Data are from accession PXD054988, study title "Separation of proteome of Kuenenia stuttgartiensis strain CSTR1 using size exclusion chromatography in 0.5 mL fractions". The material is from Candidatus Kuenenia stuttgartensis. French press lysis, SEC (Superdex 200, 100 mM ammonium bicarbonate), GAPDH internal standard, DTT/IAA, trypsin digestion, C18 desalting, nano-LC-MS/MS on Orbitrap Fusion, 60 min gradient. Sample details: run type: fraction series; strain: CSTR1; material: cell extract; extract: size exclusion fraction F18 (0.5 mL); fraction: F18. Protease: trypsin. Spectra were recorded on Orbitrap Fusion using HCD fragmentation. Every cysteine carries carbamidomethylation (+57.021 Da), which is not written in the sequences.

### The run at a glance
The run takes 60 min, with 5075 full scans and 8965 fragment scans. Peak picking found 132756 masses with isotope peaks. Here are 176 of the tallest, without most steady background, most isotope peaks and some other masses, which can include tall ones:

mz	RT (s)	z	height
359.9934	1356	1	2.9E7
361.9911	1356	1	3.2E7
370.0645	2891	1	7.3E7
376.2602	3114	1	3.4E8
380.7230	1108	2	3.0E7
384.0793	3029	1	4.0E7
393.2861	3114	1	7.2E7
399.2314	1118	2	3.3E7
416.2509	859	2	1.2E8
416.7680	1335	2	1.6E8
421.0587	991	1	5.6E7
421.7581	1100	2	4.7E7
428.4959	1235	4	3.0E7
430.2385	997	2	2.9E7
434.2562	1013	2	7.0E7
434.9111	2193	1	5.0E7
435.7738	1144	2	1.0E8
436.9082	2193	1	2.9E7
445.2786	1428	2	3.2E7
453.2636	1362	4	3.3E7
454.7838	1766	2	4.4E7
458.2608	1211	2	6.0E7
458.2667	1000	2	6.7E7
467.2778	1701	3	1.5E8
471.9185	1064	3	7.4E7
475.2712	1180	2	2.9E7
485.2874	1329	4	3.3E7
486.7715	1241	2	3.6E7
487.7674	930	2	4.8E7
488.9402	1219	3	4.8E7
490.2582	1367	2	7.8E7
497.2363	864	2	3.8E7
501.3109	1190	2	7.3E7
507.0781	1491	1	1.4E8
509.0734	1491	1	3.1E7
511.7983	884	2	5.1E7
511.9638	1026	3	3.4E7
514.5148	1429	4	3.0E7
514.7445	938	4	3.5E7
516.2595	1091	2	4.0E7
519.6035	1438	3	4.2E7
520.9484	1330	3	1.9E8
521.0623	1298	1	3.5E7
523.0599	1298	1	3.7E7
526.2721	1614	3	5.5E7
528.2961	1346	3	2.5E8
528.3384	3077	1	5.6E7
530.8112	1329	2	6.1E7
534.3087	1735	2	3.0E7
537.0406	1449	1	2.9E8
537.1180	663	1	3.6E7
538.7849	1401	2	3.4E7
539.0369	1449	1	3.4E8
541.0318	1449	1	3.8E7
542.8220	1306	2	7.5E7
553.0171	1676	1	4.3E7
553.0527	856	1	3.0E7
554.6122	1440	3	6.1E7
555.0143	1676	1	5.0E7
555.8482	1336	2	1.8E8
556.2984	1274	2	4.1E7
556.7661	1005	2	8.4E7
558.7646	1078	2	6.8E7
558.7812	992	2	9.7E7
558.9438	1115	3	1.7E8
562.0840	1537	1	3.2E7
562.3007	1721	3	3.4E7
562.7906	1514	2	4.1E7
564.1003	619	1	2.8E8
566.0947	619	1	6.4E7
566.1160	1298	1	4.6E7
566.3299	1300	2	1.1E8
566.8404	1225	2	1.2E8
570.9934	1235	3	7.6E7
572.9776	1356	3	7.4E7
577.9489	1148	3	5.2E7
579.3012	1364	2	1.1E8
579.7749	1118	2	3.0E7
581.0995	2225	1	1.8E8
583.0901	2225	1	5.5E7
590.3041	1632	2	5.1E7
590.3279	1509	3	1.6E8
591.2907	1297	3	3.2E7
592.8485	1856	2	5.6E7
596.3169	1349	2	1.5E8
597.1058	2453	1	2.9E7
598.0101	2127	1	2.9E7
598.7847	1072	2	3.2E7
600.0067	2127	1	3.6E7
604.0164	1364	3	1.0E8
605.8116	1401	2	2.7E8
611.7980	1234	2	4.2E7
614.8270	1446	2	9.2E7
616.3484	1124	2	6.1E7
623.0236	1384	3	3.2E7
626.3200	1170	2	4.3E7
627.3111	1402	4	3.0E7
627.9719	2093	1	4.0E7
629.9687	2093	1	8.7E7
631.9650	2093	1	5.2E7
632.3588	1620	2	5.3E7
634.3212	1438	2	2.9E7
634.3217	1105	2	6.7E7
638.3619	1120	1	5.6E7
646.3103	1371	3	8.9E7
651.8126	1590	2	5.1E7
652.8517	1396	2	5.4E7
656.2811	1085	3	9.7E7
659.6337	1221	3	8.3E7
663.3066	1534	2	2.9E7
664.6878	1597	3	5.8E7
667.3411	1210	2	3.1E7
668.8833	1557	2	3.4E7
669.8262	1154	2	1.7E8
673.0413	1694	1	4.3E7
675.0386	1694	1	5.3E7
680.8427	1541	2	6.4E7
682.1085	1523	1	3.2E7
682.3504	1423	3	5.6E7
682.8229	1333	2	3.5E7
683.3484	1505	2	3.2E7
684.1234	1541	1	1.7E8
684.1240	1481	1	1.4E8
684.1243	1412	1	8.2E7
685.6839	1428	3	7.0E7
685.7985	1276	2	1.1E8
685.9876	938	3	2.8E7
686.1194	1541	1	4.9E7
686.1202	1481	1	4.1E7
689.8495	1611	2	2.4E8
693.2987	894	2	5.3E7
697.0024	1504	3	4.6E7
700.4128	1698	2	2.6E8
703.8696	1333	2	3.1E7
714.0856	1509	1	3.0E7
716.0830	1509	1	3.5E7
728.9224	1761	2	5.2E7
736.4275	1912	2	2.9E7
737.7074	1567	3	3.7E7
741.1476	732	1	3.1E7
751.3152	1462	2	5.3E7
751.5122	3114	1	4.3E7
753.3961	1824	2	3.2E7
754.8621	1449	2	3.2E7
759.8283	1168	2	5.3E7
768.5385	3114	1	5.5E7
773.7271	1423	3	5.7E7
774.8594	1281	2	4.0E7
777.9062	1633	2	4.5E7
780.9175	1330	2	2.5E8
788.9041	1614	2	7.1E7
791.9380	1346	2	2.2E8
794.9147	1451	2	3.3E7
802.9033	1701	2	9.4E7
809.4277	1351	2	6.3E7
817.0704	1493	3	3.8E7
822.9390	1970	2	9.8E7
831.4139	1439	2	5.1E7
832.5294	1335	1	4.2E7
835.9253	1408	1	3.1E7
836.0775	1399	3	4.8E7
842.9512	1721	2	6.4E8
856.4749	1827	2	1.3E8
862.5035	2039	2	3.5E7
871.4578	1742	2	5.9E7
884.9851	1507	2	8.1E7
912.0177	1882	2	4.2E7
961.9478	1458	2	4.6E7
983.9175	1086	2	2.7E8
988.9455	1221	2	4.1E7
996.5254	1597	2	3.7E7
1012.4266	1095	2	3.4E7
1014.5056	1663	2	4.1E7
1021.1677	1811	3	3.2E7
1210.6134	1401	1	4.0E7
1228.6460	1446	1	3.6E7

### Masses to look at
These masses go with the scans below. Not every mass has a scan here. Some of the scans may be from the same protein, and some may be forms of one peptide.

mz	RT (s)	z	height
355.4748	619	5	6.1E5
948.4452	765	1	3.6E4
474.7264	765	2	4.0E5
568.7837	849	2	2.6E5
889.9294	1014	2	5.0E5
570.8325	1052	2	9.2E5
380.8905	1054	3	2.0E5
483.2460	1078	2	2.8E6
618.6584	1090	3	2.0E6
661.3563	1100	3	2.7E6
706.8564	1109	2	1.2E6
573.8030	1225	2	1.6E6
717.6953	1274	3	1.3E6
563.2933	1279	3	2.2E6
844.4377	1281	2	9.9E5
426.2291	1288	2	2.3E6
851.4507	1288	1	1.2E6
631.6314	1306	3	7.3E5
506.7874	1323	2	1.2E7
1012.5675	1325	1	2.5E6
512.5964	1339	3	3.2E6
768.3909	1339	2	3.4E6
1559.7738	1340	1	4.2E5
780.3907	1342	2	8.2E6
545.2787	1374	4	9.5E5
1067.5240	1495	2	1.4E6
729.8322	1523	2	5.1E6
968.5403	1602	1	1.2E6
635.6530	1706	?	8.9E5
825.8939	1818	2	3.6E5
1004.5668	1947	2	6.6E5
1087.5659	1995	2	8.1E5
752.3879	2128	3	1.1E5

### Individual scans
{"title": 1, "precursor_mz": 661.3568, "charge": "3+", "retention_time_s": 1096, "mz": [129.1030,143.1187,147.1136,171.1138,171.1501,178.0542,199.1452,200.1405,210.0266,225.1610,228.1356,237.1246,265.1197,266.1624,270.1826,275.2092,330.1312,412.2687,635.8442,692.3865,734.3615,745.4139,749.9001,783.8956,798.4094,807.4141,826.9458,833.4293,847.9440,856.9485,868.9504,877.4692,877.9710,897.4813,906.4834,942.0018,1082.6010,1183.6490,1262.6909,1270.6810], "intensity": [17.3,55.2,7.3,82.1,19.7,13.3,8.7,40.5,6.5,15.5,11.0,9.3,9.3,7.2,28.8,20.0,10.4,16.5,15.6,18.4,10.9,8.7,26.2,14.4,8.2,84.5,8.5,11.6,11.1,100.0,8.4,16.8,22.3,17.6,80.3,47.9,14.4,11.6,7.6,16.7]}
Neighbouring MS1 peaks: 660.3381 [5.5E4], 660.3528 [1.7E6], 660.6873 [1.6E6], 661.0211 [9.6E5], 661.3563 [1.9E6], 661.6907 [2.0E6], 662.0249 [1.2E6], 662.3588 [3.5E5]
Fragment assignments:
y1 147.11
y2 275.21
y3 412.27
y7 897.48
y9 1082.60
y10 1183.65
y11 1270.68
y11 2+ 635.84
y12 2+ 692.39
y13 2+ 749.90
y14 2+ 807.41
y15 2+ 856.95
y16 2+ 906.48
y17 2+ 942.00
b2 171.11
b3 270.18
y1-H2O 129.10
y14-H2O 2+ 798.41
y15-H2O 2+ 847.94
a2 143.12
int VV-CO 171.15
int VV 199.15
int NI-CO 200.14
int NI 228.14
int HK 266.16
int VDD 330.13
Putative IDs:
1. VAVVDDLSTGKEENIHKK [0.99]
Protein: Putative UDP-glucose 4-epimerase (RmlB, Q1Q482, Kuenenia stuttgartiensis)

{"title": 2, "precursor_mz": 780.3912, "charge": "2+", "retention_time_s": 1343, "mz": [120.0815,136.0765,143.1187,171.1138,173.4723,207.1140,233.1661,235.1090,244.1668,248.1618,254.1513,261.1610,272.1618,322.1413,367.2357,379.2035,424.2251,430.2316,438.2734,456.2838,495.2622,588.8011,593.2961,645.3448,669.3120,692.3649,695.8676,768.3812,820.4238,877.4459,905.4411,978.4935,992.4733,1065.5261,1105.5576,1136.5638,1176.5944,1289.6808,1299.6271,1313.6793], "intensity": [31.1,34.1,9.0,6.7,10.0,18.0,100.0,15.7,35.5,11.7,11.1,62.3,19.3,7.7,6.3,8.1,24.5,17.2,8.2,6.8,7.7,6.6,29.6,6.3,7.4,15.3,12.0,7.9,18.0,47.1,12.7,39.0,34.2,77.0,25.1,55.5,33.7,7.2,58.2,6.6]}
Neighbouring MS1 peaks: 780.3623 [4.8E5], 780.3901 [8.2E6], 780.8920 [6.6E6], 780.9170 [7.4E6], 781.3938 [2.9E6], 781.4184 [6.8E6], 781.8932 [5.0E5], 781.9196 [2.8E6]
Fragment assignments:
y2 244.17
y4 430.23
y5 593.30
y6 692.36
y8 820.42
y9 877.45
y10 978.49
y11 1065.53
y12 1136.56
y13 1299.63
b2 261.16
b3 424.23
b4 495.26
a2 233.17
int YA-CO 207.11
int YA 235.11
int YAS 322.14
Imm-F 120.08
Imm-Y 136.08
Putative IDs:
1. FIYASTGGAVYGEPK [0.99]
Protein: Putative UDP-glucose 4-epimerase (RmlB, Q1Q482, Kuenenia stuttgartiensis)
Probably co-isolated: GITIAISHVEYETK, 2+, precursor 780.92. Ions: b2 171.11, y2 248.16, b3 272.16, b5 456.28, y5 669.31, y6 768.38, y7 905.44, y8 992.47, y9 1105.56, y10 1176.59, y11 1289.68, b12 1313.68

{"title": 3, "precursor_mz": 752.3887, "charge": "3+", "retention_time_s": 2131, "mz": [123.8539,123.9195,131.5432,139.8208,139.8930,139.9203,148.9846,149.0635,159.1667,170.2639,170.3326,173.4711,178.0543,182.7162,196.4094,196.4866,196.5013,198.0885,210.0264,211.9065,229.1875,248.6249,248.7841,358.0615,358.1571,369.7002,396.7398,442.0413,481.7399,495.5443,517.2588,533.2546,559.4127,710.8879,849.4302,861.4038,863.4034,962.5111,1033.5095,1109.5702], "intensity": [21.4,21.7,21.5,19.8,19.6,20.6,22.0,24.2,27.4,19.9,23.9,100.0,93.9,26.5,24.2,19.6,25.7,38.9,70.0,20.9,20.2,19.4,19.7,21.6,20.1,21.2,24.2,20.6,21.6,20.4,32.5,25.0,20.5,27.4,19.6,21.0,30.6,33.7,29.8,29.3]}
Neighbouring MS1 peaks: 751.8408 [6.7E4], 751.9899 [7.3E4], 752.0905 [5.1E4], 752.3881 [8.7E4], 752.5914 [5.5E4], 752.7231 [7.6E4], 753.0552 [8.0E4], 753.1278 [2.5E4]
Fragment assignments:
y9 1109.57
b9 863.40
b10 2+ 481.74
b11 1033.51
b11 2+ 517.26
b2-H2O 198.09
Putative IDs:
1. QSPHGEAGVVAIFSELMLQNK [0.90]
Protein: Putative UDP-glucose 4-epimerase (RmlB, Q1Q482, Kuenenia stuttgartiensis)

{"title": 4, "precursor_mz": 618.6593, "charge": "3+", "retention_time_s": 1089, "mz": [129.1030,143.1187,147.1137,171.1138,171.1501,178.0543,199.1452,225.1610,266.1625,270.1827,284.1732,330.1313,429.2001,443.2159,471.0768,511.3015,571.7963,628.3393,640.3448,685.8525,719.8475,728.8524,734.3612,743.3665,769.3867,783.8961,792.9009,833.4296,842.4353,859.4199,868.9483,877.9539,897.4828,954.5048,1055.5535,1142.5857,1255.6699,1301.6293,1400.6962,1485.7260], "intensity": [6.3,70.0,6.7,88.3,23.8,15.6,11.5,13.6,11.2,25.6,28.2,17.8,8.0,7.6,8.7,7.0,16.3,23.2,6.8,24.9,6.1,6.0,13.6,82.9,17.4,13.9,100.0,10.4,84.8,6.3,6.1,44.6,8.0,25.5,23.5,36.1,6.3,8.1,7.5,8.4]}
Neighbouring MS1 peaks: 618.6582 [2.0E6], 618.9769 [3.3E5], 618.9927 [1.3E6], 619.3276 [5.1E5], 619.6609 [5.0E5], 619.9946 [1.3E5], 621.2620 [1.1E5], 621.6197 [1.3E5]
Compared with scan 1, the neutral mass is about 128.09 Da lighter. Shared peaks include scan 1's b2, b3 and y1. Moved by the same mass: scan 1's y3 to 284.17 (y2 here), y7 to 769.39 (y6 here), y9 to 954.50 (y8 here), y10 to 1055.55 (y9 here), y11 to 1142.59 (y10 here).
Fragment assignments:
y1 147.11
y2 284.17
y4 511.30
y5 640.34
y6 769.39
y7 897.48
y8 954.50
y9 1055.55
y10 1142.59
y10 2+ 571.80
y11 1255.67
y11 2+ 628.34
y12 2+ 685.85
y13 1485.73
y13 2+ 743.37
y14 2+ 792.90
y15 2+ 842.44
y16 2+ 877.95
b2 171.11
b3 270.18
y1-H2O 129.10
y2-H2O 266.16
y13-H2O 2+ 734.36
y14-H2O 2+ 783.90
y15-H2O 2+ 833.43
y16-H2O 2+ 868.95
a2 143.12
int VV-CO 171.15
int VV 199.15
int VDD 330.13
int VVDD 429.20
int VDDL 443.22
Putative IDs:
1. VAVVDDLSTGKEENIHK [0.99]
Protein: Putative UDP-glucose 4-epimerase (RmlB, Q1Q482, Kuenenia stuttgartiensis)

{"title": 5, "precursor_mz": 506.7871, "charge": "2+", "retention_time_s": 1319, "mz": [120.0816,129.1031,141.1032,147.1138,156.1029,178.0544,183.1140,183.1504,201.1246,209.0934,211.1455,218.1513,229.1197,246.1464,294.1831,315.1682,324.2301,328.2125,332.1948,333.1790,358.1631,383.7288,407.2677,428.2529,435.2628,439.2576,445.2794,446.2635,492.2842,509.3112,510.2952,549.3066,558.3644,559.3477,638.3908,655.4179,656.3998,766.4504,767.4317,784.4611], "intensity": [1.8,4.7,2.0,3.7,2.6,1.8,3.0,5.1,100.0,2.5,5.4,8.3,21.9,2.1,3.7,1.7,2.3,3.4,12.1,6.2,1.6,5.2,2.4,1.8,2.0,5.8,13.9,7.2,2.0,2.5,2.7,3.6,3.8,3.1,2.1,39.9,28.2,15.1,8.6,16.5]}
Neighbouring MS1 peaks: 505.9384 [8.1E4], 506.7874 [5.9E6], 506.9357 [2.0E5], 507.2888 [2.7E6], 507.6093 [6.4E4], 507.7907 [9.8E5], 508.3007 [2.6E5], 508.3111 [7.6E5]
Fragment assignments:
y1 147.11
y3 332.19
y4 445.28
y5 558.36
y6 655.42
y6 2+ 328.21
y7 784.46
b2 229.12
b3 358.16
y1-H2O 129.10
y3-NH3 315.17
y4-NH3 428.25
y6-NH3 638.39
y7-H2O 766.45
y7-NH3 767.43
y7-H2O 2+ 383.73
a2 201.12
int PI-CO 183.15
int PI 211.15
int PIL 324.23
int PILGQ 509.31
Putative IDs:
1. DIEPILGQK [0.99]
Protein: Putative UDP-glucose 4-epimerase (RmlB, Q1Q482, Kuenenia stuttgartiensis)

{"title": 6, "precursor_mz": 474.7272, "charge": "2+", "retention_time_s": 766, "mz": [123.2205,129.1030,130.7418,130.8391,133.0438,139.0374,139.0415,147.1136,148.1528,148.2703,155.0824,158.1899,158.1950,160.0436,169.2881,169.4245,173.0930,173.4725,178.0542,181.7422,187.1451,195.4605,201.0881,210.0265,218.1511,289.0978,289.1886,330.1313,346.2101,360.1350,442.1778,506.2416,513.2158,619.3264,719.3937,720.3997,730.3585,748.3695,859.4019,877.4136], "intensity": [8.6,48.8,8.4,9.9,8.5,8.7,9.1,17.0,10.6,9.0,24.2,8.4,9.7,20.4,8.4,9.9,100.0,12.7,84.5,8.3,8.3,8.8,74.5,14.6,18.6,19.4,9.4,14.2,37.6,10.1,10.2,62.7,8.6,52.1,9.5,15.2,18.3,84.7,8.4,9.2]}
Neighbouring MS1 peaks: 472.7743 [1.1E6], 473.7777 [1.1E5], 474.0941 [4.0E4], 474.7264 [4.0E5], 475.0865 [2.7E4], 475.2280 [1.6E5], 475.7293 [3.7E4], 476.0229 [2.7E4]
Fragment assignments:
y1 147.11
y2 218.15
y3 289.19
y4 346.21
y5 506.24
y6 619.33
y7 748.37
y8 877.41
b2 201.09
b3 330.13
y1-H2O 129.10
y7-H2O 730.36
y8-H2O 859.40
a2 173.09
int CGA 289.10
int CGAA 360.14
Imm-C(cam) 133.04
Putative IDs:
1. AEELCGAAK [0.99]
Protein: Putative UDP-glucose 4-epimerase (RmlB, Q1Q482, Kuenenia stuttgartiensis)

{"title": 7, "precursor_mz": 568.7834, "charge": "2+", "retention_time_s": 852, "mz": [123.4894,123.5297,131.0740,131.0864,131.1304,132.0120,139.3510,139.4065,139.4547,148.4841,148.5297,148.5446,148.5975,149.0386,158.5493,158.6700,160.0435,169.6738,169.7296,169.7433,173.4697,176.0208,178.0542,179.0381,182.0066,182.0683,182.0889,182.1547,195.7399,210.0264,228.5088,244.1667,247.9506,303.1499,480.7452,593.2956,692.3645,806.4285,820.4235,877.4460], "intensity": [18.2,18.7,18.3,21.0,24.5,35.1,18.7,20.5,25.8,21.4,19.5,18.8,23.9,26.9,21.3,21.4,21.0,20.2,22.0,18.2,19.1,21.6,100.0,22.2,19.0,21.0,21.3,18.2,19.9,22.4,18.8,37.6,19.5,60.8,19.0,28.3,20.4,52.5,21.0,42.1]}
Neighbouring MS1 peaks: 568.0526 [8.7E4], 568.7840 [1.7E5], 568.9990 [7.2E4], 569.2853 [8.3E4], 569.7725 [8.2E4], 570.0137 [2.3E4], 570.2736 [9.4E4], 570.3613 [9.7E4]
Relative to scan 2, this peptide measures about 423.22 Da lighter. Shared peaks include that scan's y2, y5, y6, y8 and y9.
Fragment assignments:
y2 244.17
y5 593.30
y6 692.36
y8 820.42
y9 877.45
y10-H2O 2+ 480.75
Putative IDs:
1. ASTGGAVYGEPK [0.85]
Protein: Putative UDP-glucose 4-epimerase (RmlB, Q1Q482, Kuenenia stuttgartiensis)

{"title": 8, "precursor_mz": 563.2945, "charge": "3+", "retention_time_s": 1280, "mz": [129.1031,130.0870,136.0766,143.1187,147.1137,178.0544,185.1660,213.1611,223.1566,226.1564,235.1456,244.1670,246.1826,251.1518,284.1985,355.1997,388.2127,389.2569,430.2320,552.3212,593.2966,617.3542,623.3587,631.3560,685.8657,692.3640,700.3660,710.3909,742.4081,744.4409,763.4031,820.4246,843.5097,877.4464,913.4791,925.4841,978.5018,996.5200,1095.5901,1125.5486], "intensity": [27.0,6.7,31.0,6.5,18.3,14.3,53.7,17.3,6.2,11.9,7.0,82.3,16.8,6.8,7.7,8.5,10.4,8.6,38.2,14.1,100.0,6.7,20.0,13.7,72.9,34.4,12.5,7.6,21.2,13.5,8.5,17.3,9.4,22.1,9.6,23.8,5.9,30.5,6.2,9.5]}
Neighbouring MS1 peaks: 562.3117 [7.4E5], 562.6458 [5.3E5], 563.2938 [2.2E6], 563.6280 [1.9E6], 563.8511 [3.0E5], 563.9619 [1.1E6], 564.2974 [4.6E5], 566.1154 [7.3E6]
Compared with scan 2, this peptide measures about 128.09 Da heavier. Recurring here: that scan's y2, y4, y5, y6, y8, y9 and y10. Moved by the same mass: that scan's b2 to 389.26 (b3 here), b3 to 552.32 (b4 here), b4 to 623.36 (b5 here).
Fragment assignments:
y1 147.11
y2 244.17
y4 430.23
y5 593.30
y6 692.36
y7 763.40
y8 820.42
y9 877.45
y10 978.50
b3 389.26
b4 552.32
b5 623.36
b6 710.39
b9 925.48
b10 996.52
b11 1095.59
y1-H2O 129.10
y1-NH3 130.09
y2-H2O 226.16
y3-H2O 355.20
Imm-Y 136.08
Putative IDs:
1. KFIYASTGGAVYGEPK [0.99]
Protein: Putative UDP-glucose 4-epimerase (RmlB, Q1Q482, Kuenenia stuttgartiensis)

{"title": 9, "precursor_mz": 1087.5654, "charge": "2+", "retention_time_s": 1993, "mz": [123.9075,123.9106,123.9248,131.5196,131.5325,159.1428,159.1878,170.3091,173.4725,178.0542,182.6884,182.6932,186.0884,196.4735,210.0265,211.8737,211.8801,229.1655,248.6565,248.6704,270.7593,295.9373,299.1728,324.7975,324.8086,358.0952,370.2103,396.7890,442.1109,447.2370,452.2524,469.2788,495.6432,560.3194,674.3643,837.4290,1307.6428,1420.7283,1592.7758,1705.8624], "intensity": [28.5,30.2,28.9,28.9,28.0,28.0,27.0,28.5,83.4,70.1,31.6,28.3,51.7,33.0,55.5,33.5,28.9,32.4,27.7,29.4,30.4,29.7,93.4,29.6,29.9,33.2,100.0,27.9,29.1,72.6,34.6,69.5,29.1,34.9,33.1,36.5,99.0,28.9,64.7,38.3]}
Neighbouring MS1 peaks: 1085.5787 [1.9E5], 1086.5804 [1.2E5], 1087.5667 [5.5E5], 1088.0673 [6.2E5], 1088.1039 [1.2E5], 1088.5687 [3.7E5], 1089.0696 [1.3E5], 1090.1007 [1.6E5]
Fragment assignments:
y4 447.24
y5 560.32
y6 674.36
y7 837.43
y12 1307.64
y13 1420.73
y15 1592.78
y16 1705.86
b2 186.09
b3 299.17
b4 370.21
b5 469.28
b5-NH3 452.25
Putative IDs:
1. ANIAVLGDIGNGEIYNLGWGK [0.99]
Protein: Putative UDP-glucose 4-epimerase (RmlB, Q1Q482, Kuenenia stuttgartiensis)

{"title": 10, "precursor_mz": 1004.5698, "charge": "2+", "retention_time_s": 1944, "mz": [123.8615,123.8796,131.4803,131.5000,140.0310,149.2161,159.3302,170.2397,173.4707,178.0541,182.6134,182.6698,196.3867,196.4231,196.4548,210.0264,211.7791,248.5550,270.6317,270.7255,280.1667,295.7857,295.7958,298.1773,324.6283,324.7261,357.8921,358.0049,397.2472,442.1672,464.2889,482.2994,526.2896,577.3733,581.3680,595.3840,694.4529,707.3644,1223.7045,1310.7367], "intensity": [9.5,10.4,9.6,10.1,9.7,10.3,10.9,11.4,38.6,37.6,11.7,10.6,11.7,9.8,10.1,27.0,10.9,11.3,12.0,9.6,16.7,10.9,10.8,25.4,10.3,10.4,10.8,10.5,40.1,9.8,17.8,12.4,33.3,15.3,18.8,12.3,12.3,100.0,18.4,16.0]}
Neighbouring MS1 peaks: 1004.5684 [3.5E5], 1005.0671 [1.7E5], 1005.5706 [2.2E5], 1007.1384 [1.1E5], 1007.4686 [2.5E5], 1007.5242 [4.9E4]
Fragment assignments:
y13 1223.70
y14 1310.74
Putative IDs:
1. DGVLTVISPIEGTPAAVAGIK [0.60]
Protein: Putative C-terminal processing peptidase (KsCSTR_16960, Q1Q204, Kuenenia stuttgartiensis), if the peptide is right

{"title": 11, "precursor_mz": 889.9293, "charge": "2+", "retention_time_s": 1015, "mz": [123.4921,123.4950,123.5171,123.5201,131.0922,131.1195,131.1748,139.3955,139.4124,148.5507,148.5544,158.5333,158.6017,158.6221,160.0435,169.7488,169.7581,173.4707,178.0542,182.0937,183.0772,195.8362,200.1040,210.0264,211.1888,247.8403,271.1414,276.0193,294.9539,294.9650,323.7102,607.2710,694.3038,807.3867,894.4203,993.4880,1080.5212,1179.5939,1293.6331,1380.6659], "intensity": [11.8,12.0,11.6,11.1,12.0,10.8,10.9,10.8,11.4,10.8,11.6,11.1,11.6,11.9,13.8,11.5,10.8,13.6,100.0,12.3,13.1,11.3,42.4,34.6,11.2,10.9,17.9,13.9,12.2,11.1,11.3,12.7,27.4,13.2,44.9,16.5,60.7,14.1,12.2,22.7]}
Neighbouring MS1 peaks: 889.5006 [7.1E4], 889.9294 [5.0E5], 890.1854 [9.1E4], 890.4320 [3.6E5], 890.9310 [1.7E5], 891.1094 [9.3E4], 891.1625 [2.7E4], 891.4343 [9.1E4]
Fragment assignments:
y6 607.27
y7 694.30
y8 807.39
y9 894.42
y10 993.49
y11 1080.52
y12 1179.59
y13 1293.63
y14 1380.67
b2 200.10
b3 271.14
b2-H2O 182.09
b2-NH3 183.08
Putative IDs:
1. AQAQSNVSVSLSGSDNSK [0.99]
Protein: Benzoyl-CoA reductase subunit BadG (KsCSTR_15220, Q1Q1I6, Kuenenia stuttgartiensis)

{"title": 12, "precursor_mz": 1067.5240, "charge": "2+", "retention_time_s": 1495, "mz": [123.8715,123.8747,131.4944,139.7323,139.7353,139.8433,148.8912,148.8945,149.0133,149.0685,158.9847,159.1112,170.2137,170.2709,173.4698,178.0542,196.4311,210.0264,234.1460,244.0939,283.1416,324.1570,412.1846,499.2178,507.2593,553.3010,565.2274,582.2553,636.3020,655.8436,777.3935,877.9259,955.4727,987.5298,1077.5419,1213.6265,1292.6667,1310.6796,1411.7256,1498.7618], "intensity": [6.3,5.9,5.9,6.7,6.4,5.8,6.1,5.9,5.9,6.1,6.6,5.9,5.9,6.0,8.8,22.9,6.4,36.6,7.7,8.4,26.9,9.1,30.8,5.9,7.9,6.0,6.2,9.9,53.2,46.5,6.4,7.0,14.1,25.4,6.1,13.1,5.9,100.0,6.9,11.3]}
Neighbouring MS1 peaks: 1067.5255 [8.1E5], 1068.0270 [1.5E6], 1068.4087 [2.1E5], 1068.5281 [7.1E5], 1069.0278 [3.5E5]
Fragment assignments:
y2 234.15
y5 553.30
y7 777.39
y9 987.53
y11 1213.63
y12 1310.68
y12 2+ 655.84
y13 1411.73
y14 1498.76
y18 2+ 955.47
b5 507.26
b6 636.30
y12-H2O 1292.67
int NE 244.09
int PAN 283.14
int PPE 324.16
int PANE 412.18
int PANES 499.22
Putative IDs:
1. [-17.0265]-QLPANESTPPEPLSHYGVSK [0.99]
Protein: Putative UDP-glucose 4-epimerase (RmlB, Q1Q482, Kuenenia stuttgartiensis)

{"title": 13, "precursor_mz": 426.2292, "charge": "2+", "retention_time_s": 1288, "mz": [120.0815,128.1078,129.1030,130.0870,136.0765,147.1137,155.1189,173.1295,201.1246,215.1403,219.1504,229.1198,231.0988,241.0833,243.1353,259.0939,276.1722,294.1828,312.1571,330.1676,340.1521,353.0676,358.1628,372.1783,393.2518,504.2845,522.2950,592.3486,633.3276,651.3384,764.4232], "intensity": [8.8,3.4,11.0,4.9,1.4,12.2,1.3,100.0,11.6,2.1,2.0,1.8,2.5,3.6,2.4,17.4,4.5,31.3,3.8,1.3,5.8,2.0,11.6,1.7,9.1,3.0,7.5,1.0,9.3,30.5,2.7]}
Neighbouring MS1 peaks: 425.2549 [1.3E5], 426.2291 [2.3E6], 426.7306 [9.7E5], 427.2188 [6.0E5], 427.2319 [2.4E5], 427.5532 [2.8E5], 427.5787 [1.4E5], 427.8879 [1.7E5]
Fragment assignments:
y1 147.11
y2 294.18
y3 393.25
y4 522.30
y5 651.34
y6 764.42
b2 201.12
b3 330.17
y1-H2O 129.10
y1-NH3 130.09
y2-H2O 276.17
y4-H2O 504.28
y5-H2O 633.33
b3-H2O 312.16
a2 173.13
int LE-CO 215.14
int EV 229.12
int EE-CO 231.10
int EE-H2O 241.08
int LE 243.14
int EE 259.09
int EEV-H2O 340.15
int EEV 358.16
int LEE 372.18
Imm-F 120.08
Putative IDs:
1. SLEEVFK [0.99]
Protein: Putative UDP-glucose 4-epimerase (RmlB, Q1Q482, Kuenenia stuttgartiensis)

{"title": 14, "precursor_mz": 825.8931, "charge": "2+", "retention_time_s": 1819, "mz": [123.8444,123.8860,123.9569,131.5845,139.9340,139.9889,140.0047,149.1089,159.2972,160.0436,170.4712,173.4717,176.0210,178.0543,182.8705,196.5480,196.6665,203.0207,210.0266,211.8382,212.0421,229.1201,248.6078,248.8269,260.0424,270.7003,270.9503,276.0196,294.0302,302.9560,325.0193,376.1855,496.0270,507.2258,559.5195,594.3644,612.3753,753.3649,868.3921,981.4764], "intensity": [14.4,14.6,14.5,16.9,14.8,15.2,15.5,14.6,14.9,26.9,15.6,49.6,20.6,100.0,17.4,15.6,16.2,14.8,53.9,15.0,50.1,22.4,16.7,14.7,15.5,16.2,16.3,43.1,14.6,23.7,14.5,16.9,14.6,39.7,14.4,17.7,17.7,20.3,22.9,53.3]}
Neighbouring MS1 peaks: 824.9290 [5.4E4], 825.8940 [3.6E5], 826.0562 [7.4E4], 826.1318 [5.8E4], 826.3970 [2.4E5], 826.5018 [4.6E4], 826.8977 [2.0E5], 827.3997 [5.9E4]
Fragment assignments:
y3 376.19
y4 507.23
y6 753.36
y7 868.39
y8 981.48
b2 229.12
Putative IDs:
1. IDGNGNVLDFVMNDK [0.90]
Protein: Benzoyl-CoA reductase subunit BadG (KsCSTR_15220, Q1Q1I6, Kuenenia stuttgartiensis)

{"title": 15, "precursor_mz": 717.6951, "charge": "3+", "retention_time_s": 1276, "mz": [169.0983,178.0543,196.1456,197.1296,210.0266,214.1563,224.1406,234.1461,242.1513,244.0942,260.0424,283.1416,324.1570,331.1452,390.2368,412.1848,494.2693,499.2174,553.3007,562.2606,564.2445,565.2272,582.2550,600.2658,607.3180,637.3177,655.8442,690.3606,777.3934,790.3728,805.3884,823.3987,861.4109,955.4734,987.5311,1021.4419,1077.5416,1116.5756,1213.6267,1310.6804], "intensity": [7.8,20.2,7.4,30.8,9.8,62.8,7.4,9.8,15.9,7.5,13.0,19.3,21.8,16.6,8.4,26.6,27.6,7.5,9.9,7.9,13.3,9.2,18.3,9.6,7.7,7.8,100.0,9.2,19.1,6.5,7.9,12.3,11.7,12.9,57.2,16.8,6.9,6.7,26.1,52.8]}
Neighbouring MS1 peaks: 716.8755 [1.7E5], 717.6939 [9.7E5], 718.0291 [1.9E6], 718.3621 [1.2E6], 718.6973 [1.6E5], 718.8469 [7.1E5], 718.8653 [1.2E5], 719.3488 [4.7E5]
Against scan 12, this peptide measures about 17.03 Da heavier. Shared peaks include scan 12's y2, y5, y7, y9, y11, y12, y12 2+ and y18 2+.
Fragment assignments:
y2 234.15
y4 390.24
y5 553.30
y6 690.36
y7 777.39
y9 987.53
y9 2+ 494.27
y10 1116.58
y11 1213.63
y11 2+ 607.32
y12 1310.68
y12 2+ 655.84
y18 2+ 955.47
y18 3+ 637.32
b2 242.15
b2-H2O 224.14
b8-H2O 823.40
a2 214.16
int PA 169.10
int NE 244.09
int PAN 283.14
int PPE 324.16
int PANE 412.18
int PANES 499.22
int PANEST 600.27
Putative IDs:
1. QLPANESTPPEPLSHYGVSK [0.99]
Protein: Putative UDP-glucose 4-epimerase (RmlB, Q1Q482, Kuenenia stuttgartiensis)

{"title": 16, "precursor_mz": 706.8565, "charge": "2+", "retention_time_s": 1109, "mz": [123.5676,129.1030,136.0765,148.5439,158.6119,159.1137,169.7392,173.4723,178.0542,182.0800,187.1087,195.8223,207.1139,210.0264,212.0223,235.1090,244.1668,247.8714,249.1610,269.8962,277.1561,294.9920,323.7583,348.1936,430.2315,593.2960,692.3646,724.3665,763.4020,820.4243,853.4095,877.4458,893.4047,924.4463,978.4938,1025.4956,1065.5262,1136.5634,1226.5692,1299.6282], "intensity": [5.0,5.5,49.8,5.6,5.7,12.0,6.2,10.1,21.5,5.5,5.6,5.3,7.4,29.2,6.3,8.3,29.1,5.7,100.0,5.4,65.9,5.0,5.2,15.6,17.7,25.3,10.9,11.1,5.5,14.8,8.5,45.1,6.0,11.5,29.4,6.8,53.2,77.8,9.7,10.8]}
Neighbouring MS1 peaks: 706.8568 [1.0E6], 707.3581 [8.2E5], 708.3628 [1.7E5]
Against scan 2, the neutral mass is about 147.07 Da lighter. The peaks in common include that scan's y2, y4, y6, y9, y10, y11, y12 and y13. Moved by the same mass: that scan's b3 to 277.16 (b2 here), b4 to 348.19 (b3 here).
Fragment assignments:
y2 244.17
y4 430.23
y6 692.36
y7 763.40
y9 877.45
y10 978.49
y11 1065.53
y12 1136.56
y13 1299.63
b2 277.16
b3 348.19
b6 593.30
b9 820.42
y1-H2O 129.10
a2 249.16
int YA-CO 207.11
int YA 235.11
Imm-Y 136.08
Putative IDs:
1. IYASTGGAVYGEPK [0.99]
Protein: Putative UDP-glucose 4-epimerase (RmlB, Q1Q482, Kuenenia stuttgartiensis)

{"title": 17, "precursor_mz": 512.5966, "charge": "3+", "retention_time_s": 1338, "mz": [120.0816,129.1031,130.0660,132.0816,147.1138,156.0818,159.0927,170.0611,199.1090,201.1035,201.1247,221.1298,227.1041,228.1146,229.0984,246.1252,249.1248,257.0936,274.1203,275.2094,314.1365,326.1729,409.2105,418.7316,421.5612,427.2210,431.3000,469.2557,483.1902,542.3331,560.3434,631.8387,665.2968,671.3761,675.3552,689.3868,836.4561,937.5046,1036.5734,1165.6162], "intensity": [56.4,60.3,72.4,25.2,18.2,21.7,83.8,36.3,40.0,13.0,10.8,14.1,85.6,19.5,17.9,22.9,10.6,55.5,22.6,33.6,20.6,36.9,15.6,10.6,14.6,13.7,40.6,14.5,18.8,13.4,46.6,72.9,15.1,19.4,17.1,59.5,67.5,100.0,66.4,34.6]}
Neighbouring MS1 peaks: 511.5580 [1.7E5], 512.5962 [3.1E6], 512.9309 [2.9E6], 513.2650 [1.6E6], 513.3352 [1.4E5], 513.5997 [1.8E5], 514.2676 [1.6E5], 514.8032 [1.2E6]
Fragment assignments:
y1 147.11
y2 275.21
y4 431.30
y5 560.34
y6 689.39
y7 836.46
y7 2+ 418.73
y8 937.50
y8 2+ 469.26
y9 1036.57
y10 1165.62
y11 2+ 631.84
y11 3+ 421.56
y12 2+ 675.36
b2 274.12
y1-H2O 129.10
y5-H2O 542.33
y6-H2O 671.38
a2 246.13
int PE-CO 199.11
int VT 201.12
int TF-CO 221.13
int PE 227.10
int TF 249.12
int SPE 314.14
int PEV 326.17
int PEVT 427.22
Imm-F 120.08
Imm-W 159.09
Putative IDs:
1. WSPEVTFEEGVKK [0.99]
Protein: Putative UDP-glucose 4-epimerase (RmlB, Q1Q482, Kuenenia stuttgartiensis)

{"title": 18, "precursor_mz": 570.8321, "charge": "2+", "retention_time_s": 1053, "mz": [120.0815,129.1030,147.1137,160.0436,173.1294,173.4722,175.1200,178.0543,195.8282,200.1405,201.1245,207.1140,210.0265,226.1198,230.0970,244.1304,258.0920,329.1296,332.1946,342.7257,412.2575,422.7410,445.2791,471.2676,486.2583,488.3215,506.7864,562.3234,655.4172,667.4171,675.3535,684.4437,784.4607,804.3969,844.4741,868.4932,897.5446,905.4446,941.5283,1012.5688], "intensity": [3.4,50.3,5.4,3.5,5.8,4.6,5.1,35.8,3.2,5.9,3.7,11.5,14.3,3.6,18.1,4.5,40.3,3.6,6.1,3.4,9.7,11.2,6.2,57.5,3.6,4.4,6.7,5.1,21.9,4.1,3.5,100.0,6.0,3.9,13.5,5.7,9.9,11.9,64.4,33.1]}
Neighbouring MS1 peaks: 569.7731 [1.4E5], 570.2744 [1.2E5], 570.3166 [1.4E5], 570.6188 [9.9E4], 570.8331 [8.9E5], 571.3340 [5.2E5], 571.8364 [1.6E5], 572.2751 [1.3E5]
Compared with scan 5, the neutral mass is about 128.09 Da heavier. Recurring here: that scan's y1, y3, y4, y6 and y7. Shifted by that mass: scan 5's b3 to 486.26 (b4 here).
Fragment assignments:
y1 147.11
y3 332.19
y4 445.28
y6 655.42
y7 784.46
y8 897.54
y9 1012.57
y9 2+ 506.79
b2 244.13
b4 486.26
y1-H2O 129.10
b2-H2O 226.12
prec-NH3 2+ 562.32
Putative IDs:
1. KDIEPILGQK [0.95]
Protein: Putative UDP-glucose 4-epimerase (RmlB, Q1Q482, Kuenenia stuttgartiensis)
Probably co-isolated: KAPCPVLTVR, 2+, precursor 570.83. Ions: y1 175.12, b2 200.14, y4 488.32, y6 684.44, y7 844.47, y8 941.53

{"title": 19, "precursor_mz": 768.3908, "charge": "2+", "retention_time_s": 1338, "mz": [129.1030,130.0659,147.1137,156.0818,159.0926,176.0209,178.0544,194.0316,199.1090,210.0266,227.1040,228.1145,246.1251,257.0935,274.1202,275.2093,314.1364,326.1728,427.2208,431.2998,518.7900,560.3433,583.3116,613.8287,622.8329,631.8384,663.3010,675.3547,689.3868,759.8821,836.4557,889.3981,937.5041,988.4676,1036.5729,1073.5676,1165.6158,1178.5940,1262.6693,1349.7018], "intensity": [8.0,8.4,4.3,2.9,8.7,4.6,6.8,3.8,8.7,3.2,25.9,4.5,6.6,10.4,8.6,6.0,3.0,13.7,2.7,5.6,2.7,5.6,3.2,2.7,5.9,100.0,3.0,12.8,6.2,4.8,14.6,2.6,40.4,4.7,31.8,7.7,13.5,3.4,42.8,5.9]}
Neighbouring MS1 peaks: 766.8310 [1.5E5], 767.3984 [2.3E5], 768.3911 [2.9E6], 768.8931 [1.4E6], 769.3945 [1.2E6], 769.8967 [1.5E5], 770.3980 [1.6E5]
The same neutral mass as scan 17, at another charge and at about the same time. The peaks in common include that scan's y5, y6, y7, y8, y9, y10, y11 2+ and y12 2+.
Fragment assignments:
y1 147.11
y2 275.21
y4 431.30
y5 560.34
y6 689.39
y7 836.46
y8 937.50
y9 1036.57
y9 2+ 518.79
y10 1165.62
y10 2+ 583.31
y11 1262.67
y11 2+ 631.84
y12 1349.70
y12 2+ 675.35
b2 274.12
y1-H2O 129.10
y11-H2O 2+ 622.83
a2 246.13
prec-NH3 2+ 759.88
int PE-CO 199.11
int PE 227.10
int SPE 314.14
int PEV 326.17
int PEVT 427.22
Imm-W 159.09
Putative IDs:
1. WSPEVTFEEGVKK [0.99]
Protein: Putative UDP-glucose 4-epimerase (RmlB, Q1Q482, Kuenenia stuttgartiensis)

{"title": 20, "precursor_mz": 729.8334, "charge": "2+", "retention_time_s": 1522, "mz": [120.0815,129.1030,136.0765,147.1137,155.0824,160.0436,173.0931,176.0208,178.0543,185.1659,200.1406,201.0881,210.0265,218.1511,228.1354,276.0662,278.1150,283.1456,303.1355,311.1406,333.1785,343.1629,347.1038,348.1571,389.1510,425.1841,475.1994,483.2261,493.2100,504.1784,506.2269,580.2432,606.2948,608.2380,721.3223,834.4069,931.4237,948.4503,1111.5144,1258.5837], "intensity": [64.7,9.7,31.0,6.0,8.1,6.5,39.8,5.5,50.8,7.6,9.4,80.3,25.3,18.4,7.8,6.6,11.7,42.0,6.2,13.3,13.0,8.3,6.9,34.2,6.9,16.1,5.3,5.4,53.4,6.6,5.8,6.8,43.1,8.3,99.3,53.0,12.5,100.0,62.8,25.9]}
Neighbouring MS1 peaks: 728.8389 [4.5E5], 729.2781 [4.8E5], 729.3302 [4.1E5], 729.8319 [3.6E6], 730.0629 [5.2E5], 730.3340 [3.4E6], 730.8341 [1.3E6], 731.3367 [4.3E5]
Fragment assignments:
y1 147.11
y2 218.15
y3 333.18
y4 493.21
y5 606.29
y6 721.32
y7 834.41
y8 948.45
y9 1111.51
y10 1258.58
b2 201.09
b3 348.16
y1-H2O 129.10
y2-H2O 200.14
y4-H2O 475.20
y8-NH3 931.42
b5-NH3 608.24
a2 173.09
int NI 228.14
int CD 276.07
int YN 278.12
int FY-CO 283.15
int FY 311.14
int NID 343.16
int CDA 347.10
int DIC 389.15
int FYN 425.18
int DICD 504.18
int YNID 506.23
Imm-F 120.08
Imm-Y 136.08
Putative IDs:
1. AEFYNIDICDAK [0.99]
Protein: Putative UDP-glucose 4-epimerase (RmlB, Q1Q482, Kuenenia stuttgartiensis)

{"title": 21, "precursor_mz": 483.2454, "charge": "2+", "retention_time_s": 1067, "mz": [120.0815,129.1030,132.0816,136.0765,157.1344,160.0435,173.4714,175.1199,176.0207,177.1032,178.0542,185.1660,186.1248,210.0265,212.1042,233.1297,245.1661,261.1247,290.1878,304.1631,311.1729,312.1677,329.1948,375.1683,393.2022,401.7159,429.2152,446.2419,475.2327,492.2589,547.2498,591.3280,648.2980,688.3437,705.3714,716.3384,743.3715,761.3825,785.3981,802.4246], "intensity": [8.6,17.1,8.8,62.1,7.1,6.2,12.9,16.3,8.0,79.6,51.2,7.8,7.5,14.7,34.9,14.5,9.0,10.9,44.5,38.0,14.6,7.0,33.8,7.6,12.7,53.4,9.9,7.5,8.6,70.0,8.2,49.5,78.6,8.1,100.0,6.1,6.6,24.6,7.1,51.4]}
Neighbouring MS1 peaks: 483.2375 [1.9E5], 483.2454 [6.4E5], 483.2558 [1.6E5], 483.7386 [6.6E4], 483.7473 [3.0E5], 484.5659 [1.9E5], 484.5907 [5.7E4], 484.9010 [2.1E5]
Fragment assignments:
y1 175.12
y3 329.19
y4 492.26
y5 591.33
y6 705.37
y7 802.42
y7 2+ 401.72
b2 261.12
b3 375.17
y3-NH3 312.17
y4-NH3 475.23
y6-NH3 688.34
y7-NH3 785.40
y7-NH3 2+ 393.20
a2 233.13
int PN 212.10
int PNV 311.17
Imm-Y 136.08
Putative IDs:
1. YPNVYGPR [0.99]
Protein: Putative UDP-glucose 4-epimerase (RmlB, Q1Q482, Kuenenia stuttgartiensis)

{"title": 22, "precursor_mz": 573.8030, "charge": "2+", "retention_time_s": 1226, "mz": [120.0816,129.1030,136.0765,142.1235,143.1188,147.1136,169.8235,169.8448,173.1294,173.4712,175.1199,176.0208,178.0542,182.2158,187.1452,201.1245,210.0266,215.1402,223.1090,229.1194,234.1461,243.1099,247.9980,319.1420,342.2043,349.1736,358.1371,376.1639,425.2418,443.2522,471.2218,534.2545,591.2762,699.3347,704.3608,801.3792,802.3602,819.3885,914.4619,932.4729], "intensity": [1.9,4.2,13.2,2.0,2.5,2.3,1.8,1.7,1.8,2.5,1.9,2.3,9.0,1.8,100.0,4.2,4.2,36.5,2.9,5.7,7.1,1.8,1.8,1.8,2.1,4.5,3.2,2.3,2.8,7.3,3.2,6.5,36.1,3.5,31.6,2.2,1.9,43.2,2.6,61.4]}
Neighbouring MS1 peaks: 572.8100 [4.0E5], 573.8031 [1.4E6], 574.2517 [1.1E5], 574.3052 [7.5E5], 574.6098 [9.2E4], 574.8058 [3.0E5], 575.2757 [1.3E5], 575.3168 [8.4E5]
Fragment assignments:
y1 147.11
y2 234.15
y3 349.17
y5 534.25
y6 591.28
y7 704.36
y8 819.39
y9 932.47
b2 215.14
b4 443.25
y1-H2O 129.10
y8-H2O 801.38
y8-NH3 802.36
y9-H2O 914.46
b4-H2O 425.24
a2 187.15
int ID-CO 201.12
int ID 229.12
int GGQ 243.11
int IID 342.20
int GGQD 358.14
Putative IDs:
1. TIIDIGGQDSK [0.99]
Protein: Benzoyl-CoA reductase subunit BadG (KsCSTR_15220, Q1Q1I6, Kuenenia stuttgartiensis)

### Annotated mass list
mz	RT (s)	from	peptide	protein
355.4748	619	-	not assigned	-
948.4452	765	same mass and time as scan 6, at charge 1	AEELCGAAK	RmlB
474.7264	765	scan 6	AEELCGAAK	RmlB
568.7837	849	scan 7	ASTGGAVYGEPK	RmlB
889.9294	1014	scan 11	AQAQSNVSVSLSGSDNSK	Benzoyl-CoA reductase subunit BadG (Q1Q1I6)
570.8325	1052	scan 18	KDIEPILGQK	RmlB
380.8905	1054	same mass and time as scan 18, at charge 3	KDIEPILGQK	RmlB
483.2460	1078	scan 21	YPNVYGPR	RmlB
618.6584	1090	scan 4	VAVVDDLSTGKEENIHK	RmlB
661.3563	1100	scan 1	VAVVDDLSTGKEENIHKK	RmlB
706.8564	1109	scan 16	IYASTGGAVYGEPK	RmlB
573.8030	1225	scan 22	TIIDIGGQDSK	Benzoyl-CoA reductase subunit BadG (Q1Q1I6)
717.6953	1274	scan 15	QLPANESTPPEPLSHYGVSK	RmlB
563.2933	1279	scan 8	KFIYASTGGAVYGEPK	RmlB
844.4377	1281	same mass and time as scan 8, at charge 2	KFIYASTGGAVYGEPK	RmlB
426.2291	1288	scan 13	SLEEVFK	RmlB
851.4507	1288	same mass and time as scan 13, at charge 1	SLEEVFK	RmlB
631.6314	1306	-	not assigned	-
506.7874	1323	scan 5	DIEPILGQK	RmlB
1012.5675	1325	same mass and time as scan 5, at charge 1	DIEPILGQK	RmlB
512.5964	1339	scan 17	WSPEVTFEEGVKK	RmlB
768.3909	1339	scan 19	WSPEVTFEEGVKK	RmlB
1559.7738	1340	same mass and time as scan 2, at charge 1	FIYASTGGAVYGEPK	RmlB
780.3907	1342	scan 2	FIYASTGGAVYGEPK	RmlB
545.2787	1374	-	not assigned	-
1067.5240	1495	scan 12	[-17.0265]-QLPANESTPPEPLSHYGVSK	RmlB
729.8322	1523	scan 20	AEFYNIDICDAK	RmlB
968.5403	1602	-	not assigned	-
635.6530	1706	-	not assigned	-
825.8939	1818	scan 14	IDGNGNVLDFVMNDK	Benzoyl-CoA reductase subunit BadG (Q1Q1I6)
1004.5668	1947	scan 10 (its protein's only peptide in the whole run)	DGVLTVISPIEGTPAAVAGIK (uncertain)	Putative C-terminal processing peptidase (Q1Q204), if the peptide is right (rests on one peptide)
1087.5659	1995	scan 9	ANIAVLGDIGNGEIYNLGWGK	RmlB
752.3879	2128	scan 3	QSPHGEAGVVAIFSELMLQNK	RmlB

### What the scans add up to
- Scans 1, 2, 3, 4, 5, 6, 7, 8, 9, 12, 13, 15, 16, 17, 18, 19, 20 and 21: 16 peptides of Putative UDP-glucose 4-epimerase (RmlB, Q1Q482, Kuenenia stuttgartiensis). These scans cover residues 27-63, 111-146, 169-197, 220-240, 257-266, 287-299 and 310-318 of its 319 residues.
- Scans 11, 14 and 22: 3 peptides of Benzoyl-CoA reductase subunit BadG (KsCSTR_15220, Q1Q1I6, Kuenenia stuttgartiensis). These scans cover residues 97-107, 111-125 and 257-274 of its 639 residues.